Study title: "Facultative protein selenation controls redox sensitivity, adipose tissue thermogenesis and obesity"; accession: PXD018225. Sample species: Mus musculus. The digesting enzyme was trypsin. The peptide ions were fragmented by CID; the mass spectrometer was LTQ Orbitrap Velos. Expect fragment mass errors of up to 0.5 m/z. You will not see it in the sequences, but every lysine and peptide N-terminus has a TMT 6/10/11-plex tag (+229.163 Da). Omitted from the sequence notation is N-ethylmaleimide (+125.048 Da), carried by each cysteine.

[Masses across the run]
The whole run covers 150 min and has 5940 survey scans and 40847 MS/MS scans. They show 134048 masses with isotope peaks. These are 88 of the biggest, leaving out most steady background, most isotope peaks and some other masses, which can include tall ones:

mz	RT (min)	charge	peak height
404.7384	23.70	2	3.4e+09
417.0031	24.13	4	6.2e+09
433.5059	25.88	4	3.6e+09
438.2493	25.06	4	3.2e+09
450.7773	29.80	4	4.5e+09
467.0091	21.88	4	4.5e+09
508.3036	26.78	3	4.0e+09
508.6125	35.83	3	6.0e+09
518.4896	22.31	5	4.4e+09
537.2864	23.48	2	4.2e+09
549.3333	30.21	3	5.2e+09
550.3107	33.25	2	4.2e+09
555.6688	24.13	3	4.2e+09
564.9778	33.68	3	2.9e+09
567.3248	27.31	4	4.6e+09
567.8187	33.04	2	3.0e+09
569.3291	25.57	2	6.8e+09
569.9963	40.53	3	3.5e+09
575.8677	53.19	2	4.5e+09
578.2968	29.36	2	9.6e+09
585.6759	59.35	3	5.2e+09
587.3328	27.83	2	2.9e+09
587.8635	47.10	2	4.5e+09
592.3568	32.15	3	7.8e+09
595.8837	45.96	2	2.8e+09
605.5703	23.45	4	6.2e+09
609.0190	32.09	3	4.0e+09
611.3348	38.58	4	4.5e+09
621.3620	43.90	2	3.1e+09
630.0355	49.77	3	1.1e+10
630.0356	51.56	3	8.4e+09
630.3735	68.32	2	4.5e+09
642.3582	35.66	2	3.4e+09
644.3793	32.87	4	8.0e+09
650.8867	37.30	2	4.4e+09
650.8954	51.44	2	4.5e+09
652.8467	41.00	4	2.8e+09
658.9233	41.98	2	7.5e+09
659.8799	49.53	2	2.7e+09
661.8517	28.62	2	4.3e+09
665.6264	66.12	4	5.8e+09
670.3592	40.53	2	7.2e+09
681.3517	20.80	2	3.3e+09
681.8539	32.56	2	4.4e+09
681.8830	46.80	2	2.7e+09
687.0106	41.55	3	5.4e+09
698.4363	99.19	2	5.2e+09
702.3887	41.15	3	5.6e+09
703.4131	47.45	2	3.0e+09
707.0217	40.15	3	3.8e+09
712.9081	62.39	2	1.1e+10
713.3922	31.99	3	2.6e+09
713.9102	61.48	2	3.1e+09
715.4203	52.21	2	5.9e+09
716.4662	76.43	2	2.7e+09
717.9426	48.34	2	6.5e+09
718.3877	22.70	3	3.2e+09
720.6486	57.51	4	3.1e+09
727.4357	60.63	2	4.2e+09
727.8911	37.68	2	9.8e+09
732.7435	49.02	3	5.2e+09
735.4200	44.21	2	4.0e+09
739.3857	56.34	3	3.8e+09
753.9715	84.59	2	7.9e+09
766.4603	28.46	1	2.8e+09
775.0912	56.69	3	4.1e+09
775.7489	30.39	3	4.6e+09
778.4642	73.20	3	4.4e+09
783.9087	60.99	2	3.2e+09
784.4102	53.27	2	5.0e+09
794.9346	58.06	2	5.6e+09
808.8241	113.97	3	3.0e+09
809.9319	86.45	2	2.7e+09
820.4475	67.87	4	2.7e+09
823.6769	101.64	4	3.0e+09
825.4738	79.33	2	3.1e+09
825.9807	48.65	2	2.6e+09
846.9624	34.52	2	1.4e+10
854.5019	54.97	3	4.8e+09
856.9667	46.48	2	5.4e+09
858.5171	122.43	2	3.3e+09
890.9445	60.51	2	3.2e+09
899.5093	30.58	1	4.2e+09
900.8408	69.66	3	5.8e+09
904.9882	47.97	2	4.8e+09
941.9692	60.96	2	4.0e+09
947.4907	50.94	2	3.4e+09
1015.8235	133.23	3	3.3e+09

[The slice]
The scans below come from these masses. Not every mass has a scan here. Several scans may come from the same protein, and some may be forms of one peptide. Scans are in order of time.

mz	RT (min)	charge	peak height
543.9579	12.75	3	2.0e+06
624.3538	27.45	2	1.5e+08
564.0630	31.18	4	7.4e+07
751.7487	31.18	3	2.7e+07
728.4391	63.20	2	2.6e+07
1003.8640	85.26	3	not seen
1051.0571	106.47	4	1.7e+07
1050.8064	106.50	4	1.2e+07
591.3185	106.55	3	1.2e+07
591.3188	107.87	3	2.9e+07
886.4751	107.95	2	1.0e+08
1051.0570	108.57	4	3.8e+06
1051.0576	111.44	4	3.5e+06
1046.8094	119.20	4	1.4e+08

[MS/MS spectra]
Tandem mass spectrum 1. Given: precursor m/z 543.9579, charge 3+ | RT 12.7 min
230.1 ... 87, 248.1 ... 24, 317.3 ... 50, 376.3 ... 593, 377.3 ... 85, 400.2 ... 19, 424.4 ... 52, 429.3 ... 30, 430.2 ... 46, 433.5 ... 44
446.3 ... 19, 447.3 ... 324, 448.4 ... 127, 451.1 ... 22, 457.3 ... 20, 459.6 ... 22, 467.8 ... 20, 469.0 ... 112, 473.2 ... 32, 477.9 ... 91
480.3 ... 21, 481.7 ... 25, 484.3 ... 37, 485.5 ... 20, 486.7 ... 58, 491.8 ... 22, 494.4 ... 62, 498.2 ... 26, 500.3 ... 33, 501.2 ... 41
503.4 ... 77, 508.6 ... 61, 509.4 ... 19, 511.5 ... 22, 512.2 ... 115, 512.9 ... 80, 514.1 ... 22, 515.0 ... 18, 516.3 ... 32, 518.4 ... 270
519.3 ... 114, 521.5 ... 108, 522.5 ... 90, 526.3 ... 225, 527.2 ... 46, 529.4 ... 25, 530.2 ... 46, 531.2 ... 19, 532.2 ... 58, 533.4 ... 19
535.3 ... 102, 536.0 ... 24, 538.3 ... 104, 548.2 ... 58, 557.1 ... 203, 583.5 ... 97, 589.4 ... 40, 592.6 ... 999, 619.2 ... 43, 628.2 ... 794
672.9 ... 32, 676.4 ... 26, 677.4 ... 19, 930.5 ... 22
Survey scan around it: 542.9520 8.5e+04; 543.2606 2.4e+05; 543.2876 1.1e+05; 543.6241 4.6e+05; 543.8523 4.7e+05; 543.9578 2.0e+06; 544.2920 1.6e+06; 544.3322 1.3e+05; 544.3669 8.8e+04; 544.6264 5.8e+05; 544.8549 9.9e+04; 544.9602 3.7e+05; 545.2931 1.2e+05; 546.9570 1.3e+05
Proposed sequence: SMSSSSSASAAAK (almost certain, 99%)
Labelled peaks: b1 (317.3); y1 (376.3); y1 isotope (377.3); y2 (447.3); y2 isotope (448.4); b8-H2O++ (469.0); b8++ (477.9); y3-H2O (500.3); b9-H2O++ (512.2); y3 (518.4); y3 isotope (519.3); b9++ (521.5); b3 (535.3); precursor-H2O+++ (538.3); b10++ (557.1); b11-H2O++ or y11-NH3++ (583.5); y4 (589.4); b11++ (592.6); b12++ (628.2); y5 (676.4)

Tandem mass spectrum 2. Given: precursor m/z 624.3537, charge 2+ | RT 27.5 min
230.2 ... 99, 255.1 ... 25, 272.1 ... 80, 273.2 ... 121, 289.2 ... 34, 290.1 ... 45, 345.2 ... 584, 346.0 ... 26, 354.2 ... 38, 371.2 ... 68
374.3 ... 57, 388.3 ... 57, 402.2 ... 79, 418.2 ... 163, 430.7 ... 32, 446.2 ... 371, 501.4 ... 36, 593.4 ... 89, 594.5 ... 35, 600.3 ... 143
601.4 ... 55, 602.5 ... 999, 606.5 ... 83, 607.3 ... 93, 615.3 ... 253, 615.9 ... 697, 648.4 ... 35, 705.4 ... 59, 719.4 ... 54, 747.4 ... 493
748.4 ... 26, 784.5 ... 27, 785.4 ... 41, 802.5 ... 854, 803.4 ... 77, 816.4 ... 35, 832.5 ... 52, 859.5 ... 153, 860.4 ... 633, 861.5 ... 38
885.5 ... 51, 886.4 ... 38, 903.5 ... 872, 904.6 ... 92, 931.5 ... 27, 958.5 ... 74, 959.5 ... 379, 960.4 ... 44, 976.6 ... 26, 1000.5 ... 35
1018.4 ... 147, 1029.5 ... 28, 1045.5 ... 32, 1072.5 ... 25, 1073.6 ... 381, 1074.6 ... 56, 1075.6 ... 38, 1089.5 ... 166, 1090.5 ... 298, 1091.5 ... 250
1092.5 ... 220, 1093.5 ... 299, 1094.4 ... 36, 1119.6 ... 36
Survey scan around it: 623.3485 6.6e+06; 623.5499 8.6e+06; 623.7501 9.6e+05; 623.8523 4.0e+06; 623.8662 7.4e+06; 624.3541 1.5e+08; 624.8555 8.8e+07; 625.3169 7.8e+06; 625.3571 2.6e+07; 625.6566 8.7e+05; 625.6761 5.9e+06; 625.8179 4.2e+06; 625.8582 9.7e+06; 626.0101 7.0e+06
Proposed sequence: DTPGFIVNR (almost certain, 99%)
Labelled peaks: y2-NH3 (272.1); y2 (289.2); b1 (345.2); y3-NH3 (371.2); y3 (388.3); a2 (418.2); b2 (446.2); y4 (501.4); b4 (600.3); b4 isotope (601.4); precursor-H2O++ (615.3); y5 (648.4); y6 (705.4); a5 (719.4); b5 (747.4); b5 isotope (748.4); y7-NH3 (785.4); y7 (802.5); y7 isotope (803.4); a6 (832.5); b6 (860.4); b6 isotope (861.5); y8-H2O (885.5); y8 (903.5); y8 isotope (904.6); a7 (931.5); b7 (959.5); b7 isotope (960.4); a8 (1045.5); b8 (1073.6); b8 isotope (1074.6)

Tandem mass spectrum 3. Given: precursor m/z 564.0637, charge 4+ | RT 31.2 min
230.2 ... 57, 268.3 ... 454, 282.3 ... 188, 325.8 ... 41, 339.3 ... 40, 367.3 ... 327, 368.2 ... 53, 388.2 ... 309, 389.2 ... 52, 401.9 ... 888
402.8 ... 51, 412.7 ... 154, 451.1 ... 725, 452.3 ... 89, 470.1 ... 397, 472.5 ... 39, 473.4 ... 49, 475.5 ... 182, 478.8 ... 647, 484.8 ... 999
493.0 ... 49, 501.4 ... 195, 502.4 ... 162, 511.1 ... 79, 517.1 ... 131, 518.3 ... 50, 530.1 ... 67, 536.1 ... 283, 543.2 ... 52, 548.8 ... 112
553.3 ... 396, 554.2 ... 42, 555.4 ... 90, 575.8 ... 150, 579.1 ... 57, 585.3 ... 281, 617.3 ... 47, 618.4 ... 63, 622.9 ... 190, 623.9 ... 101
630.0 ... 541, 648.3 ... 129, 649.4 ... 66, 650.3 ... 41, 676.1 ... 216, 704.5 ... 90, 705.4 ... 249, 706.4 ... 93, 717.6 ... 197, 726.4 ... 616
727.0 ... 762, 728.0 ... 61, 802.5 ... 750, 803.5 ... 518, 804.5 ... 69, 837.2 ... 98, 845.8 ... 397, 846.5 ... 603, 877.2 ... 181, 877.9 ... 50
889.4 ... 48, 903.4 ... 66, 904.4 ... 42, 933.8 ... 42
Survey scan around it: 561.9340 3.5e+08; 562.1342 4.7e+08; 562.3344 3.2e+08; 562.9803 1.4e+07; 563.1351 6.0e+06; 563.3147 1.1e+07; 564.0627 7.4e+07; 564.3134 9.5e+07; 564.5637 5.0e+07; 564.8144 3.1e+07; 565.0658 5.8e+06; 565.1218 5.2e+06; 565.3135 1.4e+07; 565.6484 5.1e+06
Relative to scan 2, the neutral mass is about 1005.53 Da heavier. Recurring here: that scan's y3, y4, y5, y6 and y8.
Proposed sequence: HPVSCKDTPGFIVNR (almost certain, 99%)
Labelled peaks: b3++ (282.3); b4++ (325.8); a1 (339.3); b1 (367.3); b1 isotope (368.2); y3 (388.2); y3 isotope (389.2); y7++ (401.9); b7+++ (451.1); b8+++ (484.8); y4 (501.4); b9+++ (517.1); b10+++ (536.1); b11+++ (585.3); b6++ (618.4); b12+++ (622.9); y14+++ (630.0); y5 (648.3); y5 isotope (649.4); b7++ (676.1); y6 (705.4); y6 isotope (706.4); b8-H2O++ (717.6); b8++ (726.4); y7 or y11++ (802.5); y12-H2O++ (837.2); y12++ (845.8); b11++ (877.2); y8 (903.4); y8 isotope (904.4)

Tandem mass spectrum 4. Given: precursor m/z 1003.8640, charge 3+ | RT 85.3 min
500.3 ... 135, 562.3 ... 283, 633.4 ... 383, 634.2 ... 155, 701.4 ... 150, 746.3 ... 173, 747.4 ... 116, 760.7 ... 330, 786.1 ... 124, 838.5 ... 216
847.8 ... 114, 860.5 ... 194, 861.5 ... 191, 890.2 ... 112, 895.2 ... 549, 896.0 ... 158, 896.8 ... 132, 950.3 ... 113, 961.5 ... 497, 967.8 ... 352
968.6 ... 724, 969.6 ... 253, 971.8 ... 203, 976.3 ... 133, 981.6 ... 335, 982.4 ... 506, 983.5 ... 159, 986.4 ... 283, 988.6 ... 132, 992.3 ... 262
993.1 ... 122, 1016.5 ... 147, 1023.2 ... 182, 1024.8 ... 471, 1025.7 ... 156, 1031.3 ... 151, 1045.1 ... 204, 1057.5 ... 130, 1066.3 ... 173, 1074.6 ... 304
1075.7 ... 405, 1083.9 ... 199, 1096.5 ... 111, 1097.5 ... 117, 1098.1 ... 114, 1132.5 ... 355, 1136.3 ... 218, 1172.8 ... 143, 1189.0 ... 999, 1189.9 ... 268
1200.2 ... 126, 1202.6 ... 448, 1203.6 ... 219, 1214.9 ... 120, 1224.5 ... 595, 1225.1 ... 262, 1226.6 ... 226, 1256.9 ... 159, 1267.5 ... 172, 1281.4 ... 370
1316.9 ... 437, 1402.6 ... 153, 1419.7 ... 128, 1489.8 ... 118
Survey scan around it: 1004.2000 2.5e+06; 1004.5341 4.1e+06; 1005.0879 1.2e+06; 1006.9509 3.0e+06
Proposed sequence: FAAEHTIFASN[Deamidated]TSSLQITNIANATTR (more likely than not, 75%); else FAAEHTIFASNTSSLQITNIANATTR via the M+1 peak (less likely, 5%)
A deamidated peptide is hard to tell from a heavier isotope of the unmodified one.
Labelled peaks, taking the likeliest candidate: b7++ (500.3); y5 (562.3); y6 (633.4); y6 isotope (634.2); y7 (746.3); b14++ (847.8); y8 (860.5); y9 (961.5); b16++ (968.6); b17++ (1024.8); y10 (1074.6); b18++ (1075.7); b19++ (1132.5); y22-H2O++ (1172.8); b20++ (1189.0); y11 (1202.6); y11 isotope (1203.6); b21++ (1224.5); y24++ or b22++ (1281.4); y25++ or b23++ (1316.9); b11 (1419.7); y14 (1489.8)

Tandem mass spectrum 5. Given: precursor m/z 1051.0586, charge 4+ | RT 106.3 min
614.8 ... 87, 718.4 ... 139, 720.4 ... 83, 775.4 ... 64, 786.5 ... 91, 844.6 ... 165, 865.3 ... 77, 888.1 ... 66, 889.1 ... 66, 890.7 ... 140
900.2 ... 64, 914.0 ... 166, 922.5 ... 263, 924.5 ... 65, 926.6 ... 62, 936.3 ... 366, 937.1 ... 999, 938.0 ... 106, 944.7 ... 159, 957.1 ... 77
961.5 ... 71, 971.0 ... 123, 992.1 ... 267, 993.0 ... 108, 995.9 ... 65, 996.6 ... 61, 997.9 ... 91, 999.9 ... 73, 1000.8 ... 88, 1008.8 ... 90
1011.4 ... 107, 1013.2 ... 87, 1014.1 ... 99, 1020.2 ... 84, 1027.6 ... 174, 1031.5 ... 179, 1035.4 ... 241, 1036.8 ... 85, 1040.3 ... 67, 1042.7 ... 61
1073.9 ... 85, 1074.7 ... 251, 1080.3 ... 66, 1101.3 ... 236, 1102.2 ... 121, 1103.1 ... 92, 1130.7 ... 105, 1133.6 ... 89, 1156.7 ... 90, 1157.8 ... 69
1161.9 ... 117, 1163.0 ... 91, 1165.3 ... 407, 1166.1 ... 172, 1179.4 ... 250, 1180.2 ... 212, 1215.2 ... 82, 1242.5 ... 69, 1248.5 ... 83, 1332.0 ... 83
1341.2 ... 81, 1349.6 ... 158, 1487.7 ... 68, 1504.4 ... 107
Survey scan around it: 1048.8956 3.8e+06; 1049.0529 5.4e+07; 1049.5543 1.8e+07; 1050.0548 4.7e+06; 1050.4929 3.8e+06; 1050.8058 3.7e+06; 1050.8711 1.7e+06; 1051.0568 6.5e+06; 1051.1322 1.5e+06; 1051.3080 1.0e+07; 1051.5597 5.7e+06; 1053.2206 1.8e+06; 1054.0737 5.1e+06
Proposed sequence: FILDGWHEM[Oxidation]EPENPLFQPSPSMNNLVAQKK via the M+1 peak (highly likely, 85%)
Labelled peaks: b4 (718.4); b5 (775.4); y17+++ (786.5); y11++ or y3-NH3 (844.6); b12++ (865.3); y12++ (888.1); b13++ (922.5); y13++ (936.3); b6 (961.5); b14++ (971.0); b15++ (1027.6); y5 (1031.5); b16++ (1101.3); y16++ (1130.7); b17++ (1165.3); y17++ (1179.4); y22++ (1487.7)

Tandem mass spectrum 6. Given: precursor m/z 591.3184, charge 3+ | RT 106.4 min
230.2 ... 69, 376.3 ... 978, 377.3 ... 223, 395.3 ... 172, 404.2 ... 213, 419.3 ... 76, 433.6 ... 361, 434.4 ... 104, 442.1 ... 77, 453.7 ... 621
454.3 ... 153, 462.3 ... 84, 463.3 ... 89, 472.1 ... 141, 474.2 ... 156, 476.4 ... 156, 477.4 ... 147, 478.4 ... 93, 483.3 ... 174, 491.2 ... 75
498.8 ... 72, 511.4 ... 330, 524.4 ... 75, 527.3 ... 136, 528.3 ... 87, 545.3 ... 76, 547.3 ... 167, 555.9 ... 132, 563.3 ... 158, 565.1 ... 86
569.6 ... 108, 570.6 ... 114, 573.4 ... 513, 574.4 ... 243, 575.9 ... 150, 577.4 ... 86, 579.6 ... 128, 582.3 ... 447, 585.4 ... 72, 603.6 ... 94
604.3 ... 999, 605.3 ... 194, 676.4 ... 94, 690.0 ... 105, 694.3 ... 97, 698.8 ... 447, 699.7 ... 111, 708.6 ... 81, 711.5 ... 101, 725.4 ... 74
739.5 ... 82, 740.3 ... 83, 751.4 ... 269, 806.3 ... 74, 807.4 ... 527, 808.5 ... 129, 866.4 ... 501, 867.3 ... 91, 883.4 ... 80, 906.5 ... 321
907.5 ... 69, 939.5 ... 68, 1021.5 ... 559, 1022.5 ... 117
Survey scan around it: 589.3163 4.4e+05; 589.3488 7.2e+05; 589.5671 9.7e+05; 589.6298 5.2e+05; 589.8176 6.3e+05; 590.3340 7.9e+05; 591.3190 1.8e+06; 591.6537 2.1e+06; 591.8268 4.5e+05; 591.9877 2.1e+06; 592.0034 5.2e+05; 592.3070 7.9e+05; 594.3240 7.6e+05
Proposed sequence: TFESLVDFCK (almost certain, 99%)
Labelled peaks: y1 (376.3); y1 isotope (377.3); b5-H2O++ (395.3); b5++ (404.2); y4++ (433.6); b6++ (453.7); y5++ (483.3); b7++ (511.4); b8-H2O++ (575.9); y2 (604.3); y2 isotope (605.3); b4-H2O (676.4); b9-H2O++ (690.0); b4 (694.3); b9++ (698.8); y3 (751.4); b5 (807.4); b5 isotope (808.5); y4 (866.4); y4 isotope (867.3); b6 (906.5); b6 isotope (907.5); b7 (1021.5); b7 isotope (1022.5)

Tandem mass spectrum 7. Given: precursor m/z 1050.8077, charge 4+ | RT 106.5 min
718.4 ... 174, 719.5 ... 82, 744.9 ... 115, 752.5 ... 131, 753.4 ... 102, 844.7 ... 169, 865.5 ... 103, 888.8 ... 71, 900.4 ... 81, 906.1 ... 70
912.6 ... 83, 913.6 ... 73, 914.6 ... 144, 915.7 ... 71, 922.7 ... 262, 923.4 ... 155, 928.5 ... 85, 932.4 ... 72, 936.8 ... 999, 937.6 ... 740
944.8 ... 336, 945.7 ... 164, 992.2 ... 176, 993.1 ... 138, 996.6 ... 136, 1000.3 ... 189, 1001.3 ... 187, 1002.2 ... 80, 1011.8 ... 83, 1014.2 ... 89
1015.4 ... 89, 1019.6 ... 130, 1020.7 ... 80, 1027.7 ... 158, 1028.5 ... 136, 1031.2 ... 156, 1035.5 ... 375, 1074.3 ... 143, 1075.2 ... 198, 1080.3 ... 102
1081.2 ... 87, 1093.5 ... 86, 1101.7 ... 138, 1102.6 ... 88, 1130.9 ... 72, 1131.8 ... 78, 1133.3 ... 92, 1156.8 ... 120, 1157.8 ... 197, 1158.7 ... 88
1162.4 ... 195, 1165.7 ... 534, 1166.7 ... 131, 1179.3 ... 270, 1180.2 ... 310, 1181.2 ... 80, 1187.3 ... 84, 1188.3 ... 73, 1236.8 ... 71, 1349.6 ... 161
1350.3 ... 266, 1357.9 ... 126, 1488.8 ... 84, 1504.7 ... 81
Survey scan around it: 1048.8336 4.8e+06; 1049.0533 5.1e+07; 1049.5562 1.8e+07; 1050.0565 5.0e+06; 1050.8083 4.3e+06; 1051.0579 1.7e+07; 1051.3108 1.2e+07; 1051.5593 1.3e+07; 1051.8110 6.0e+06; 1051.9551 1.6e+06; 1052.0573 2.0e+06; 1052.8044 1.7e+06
Proposed sequence: FILDGWHEM[Oxidation]EPENPLFQPSPSMNNLVAQKK (highly likely, 90%)
Labelled peaks: b4 (718.4); b4 isotope (719.5); b10++ or y9++ (752.5); y11++ or y3-NH3 (844.7); b12++ (865.5); y4-H2O (914.6); b13++ (922.7); y4 (932.4); y13++ (936.8); b15++ (1027.7); y15++ (1074.3); y16++ (1130.9); y17++ (1179.3); y20++ or b21++ (1349.6)

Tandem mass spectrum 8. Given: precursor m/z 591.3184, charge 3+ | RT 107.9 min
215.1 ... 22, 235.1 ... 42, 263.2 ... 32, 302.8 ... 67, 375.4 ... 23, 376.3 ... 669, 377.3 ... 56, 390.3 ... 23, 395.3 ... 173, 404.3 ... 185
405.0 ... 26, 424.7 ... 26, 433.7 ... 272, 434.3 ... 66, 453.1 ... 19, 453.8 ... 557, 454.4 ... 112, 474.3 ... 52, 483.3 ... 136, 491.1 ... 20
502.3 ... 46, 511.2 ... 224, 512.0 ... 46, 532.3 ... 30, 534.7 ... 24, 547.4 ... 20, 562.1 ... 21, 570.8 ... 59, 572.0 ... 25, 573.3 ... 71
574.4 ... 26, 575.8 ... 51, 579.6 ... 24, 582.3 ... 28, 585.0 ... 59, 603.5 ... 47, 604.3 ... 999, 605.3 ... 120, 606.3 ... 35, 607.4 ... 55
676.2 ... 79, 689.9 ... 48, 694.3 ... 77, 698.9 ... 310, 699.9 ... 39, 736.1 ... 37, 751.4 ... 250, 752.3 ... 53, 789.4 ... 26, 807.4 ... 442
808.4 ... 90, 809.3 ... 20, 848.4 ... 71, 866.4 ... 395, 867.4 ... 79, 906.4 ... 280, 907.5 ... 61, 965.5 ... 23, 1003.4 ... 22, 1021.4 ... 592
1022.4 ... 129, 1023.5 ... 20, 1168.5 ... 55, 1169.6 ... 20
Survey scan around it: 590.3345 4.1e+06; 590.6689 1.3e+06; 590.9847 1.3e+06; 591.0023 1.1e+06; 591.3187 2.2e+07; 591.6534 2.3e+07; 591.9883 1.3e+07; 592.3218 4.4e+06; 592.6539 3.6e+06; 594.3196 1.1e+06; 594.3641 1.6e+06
The same precursor as scan 6, but 2 min later. Recurring here: that scan's b7++, b9++, y1, y2, y3, y4, y4++ and y5++.
Proposed sequence: TFESLVDFCK (almost certain, 99%)
Labelled peaks: y1 (376.3); y1 isotope (377.3); b5-H2O++ (395.3); b5++ (404.3); y4++ (433.7); b6++ (453.8); y5++ (483.3); b7++ (511.2); b8-H2O++ (575.8); y2 (604.3); y2 isotope (605.3); b3 (607.4); b4 (694.3); b9++ (698.9); y3 (751.4); y3 isotope (752.3); b5-H2O (789.4); b5 (807.4); b5 isotope (808.4); y4-H2O (848.4); y4 (866.4); y4 isotope (867.4); b6 (906.4); b6 isotope (907.5); y5 (965.5); b7 (1021.4); b7 isotope (1022.4); b8 (1168.5); b8 isotope (1169.6)

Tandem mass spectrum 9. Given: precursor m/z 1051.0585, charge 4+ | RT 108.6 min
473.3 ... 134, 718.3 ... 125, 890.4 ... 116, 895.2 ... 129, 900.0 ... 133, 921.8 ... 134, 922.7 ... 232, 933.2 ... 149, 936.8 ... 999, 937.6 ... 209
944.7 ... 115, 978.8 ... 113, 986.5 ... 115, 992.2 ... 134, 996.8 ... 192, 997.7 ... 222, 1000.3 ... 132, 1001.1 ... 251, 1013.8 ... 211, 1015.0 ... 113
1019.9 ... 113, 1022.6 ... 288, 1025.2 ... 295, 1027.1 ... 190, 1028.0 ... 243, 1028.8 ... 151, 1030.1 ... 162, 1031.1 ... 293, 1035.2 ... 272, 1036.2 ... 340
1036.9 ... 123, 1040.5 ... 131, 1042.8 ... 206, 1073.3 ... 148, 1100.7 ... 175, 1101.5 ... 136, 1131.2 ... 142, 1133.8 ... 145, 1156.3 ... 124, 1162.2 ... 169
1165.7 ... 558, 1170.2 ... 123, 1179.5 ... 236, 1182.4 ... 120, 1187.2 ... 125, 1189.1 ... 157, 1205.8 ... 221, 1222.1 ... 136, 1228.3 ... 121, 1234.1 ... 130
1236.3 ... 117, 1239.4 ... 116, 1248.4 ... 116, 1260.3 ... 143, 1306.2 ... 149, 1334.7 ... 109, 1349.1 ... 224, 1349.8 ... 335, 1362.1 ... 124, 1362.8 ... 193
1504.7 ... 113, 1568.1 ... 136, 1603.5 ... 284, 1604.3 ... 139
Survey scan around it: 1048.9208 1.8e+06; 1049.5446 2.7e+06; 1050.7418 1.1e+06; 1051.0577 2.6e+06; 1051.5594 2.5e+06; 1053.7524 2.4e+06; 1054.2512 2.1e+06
Proposed sequence: FILDGWHEM[Oxidation]EPENPLFQPSPSMNNLVAQKK via the M+1 peak (less likely, 25%); else FILDGWHEM[Oxidation]EPEN[Deamidated]PLFQPSPSMNNLVAQKK (less likely, 15%); else FILDGWHEM[Oxidation]EPENPLFQ[Deamidated]PSPSMNNLVAQKK (less likely, 5%)
Labelled peaks, taking the likeliest candidate: b4 (718.3); b13++ (922.7); y13++ (936.8); b15++ (1028.0); y17++ (1179.5); y18++ (1236.3); b21++ or y20++ (1349.1)

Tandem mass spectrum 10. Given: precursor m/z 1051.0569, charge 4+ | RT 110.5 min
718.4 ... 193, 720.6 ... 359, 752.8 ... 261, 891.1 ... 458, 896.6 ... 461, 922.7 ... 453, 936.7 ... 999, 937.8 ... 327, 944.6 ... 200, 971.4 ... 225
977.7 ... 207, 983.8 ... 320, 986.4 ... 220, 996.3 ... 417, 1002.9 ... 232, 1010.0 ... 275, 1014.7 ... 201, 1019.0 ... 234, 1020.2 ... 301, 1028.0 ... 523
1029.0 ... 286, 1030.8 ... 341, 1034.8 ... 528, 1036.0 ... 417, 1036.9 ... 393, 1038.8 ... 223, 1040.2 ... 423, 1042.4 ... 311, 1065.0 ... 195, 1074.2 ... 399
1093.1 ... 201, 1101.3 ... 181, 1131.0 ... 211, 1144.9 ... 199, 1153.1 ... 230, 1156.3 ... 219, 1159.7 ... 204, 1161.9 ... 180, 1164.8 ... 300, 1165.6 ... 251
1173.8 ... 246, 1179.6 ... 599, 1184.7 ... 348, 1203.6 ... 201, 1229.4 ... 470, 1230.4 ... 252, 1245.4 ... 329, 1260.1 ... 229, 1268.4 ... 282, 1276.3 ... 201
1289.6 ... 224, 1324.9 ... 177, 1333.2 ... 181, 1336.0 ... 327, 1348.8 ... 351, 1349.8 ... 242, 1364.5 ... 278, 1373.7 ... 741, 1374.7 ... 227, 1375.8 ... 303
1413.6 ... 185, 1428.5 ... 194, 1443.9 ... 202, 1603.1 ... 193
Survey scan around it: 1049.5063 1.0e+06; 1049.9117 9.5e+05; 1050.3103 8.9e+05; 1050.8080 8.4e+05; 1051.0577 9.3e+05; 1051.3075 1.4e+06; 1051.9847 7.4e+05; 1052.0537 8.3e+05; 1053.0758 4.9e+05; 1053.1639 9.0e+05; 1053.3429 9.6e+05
Proposed sequence: FILDGWHEM[Oxidation]EPEN[Deamidated]PLFQPSPSMNNLVAQKK (less likely, 35%); else FILDGWHEM[Oxidation]EPENPLFQPSPSMNNLVAQKK via the M+1 peak (less likely, 25%); else FILDGWHEM[Oxidation]EPENPLFQPSPSMNN[Deamidated]LVAQKK (less likely, 5%)
Labelled peaks, taking the likeliest candidate: b4 (718.4); y9++ or b10++ (752.8); y13++ (936.7); b14++ (971.4); y5-NH3 (1014.7); b15-H2O++ (1019.0); b15++ (1028.0); y15++ (1074.2); y16++ (1131.0); y6 (1144.9); y17++ (1179.6)

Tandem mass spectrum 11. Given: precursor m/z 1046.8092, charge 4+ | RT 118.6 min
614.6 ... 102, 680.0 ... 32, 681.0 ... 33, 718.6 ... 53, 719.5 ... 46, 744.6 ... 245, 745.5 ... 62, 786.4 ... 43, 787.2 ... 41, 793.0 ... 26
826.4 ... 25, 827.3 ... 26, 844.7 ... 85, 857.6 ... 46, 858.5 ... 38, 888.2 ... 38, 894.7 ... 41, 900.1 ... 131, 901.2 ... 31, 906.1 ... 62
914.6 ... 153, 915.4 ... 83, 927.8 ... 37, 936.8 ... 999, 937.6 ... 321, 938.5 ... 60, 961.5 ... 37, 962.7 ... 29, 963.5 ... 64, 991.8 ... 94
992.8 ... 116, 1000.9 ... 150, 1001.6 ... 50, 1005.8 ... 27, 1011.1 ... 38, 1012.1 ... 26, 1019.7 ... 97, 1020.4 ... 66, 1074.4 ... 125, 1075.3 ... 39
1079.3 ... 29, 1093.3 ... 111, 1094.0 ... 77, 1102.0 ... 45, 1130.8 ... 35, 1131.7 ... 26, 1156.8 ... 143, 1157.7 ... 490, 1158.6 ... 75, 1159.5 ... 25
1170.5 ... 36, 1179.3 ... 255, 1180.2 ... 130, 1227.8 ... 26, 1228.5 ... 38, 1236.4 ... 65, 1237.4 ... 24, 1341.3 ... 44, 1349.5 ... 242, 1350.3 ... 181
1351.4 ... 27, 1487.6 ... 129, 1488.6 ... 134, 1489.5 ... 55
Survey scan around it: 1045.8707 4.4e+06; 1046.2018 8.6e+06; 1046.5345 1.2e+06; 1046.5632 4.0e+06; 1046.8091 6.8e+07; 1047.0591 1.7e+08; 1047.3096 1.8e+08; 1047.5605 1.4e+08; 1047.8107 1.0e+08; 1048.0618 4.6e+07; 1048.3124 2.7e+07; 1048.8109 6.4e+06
Relative to scan 7, the neutral mass is about 15.99 Da lighter. The peaks in common include that scan's b4, y13++, y15++, y16++ and y17++. Shifted by that mass, divided by the ion's charge: that scan's b15++ to 1019.7.
Proposed sequence: FILDGWHEMEPENPLFQPSPSMNNLVAQKK (almost certain, 99%)
Labelled peaks: b8++ (614.6); b4 (718.6); b10++ (744.6); y11++ or y3-NH3 (844.7); y20+++ (900.1); b13++ or y4-H2O (914.6); y13++ (936.8); b6 (961.5); y14++ (1000.9); b15++ (1019.7); y15++ (1074.4); b16++ (1093.3); y16++ (1130.8); y17++ (1179.3); y18++ (1236.4); y20++ (1349.5); b10 (1487.6); b10 isotope (1488.6)

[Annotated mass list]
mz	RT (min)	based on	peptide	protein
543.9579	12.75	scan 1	SMSSSSSASAAAK	Hadh
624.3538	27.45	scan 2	DTPGFIVNR	Hadh
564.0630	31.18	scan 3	HPVSCKDTPGFIVNR	Hadh
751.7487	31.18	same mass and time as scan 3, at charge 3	HPVSCKDTPGFIVNR	Hadh
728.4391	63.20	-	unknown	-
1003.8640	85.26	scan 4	FAAEHTIFASN[Deamidated]TSSLQITNIANATTR (uncertain)	Hadh, if the peptide is right
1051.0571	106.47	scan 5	FILDGWHEM[Oxidation]EPENPLFQPSPSMNNLVAQKK via the M+1 peak	Hadh
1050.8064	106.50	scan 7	FILDGWHEM[Oxidation]EPENPLFQPSPSMNNLVAQKK	Hadh
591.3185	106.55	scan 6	TFESLVDFCK	Hadh
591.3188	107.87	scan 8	TFESLVDFCK	Hadh
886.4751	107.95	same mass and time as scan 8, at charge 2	TFESLVDFCK	Hadh
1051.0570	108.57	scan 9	FILDGWHEM[Oxidation]EPENPLFQPSPSMNNLVAQKK via the M+1 peak (only a guess)	Hadh, if the peptide is right
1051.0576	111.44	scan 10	FILDGWHEM[Oxidation]EPEN[Deamidated]PLFQPSPSMNNLVAQKK (only a guess)	Hadh, if the peptide is right
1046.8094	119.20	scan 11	FILDGWHEMEPENPLFQPSPSMNNLVAQKK	Hadh

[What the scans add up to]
- Scans 1, 2, 3, 5, 6, 7, 8 and 11: 5 peptides of Hydroxyacyl-coenzyme A dehydrogenase, mitochondrial (Hadh, Q61425). These scans cover residues 11-23, 193-202, 207-221 and 272-301 of its 314 residues. Scans 4, 9 and 10 may belong here too.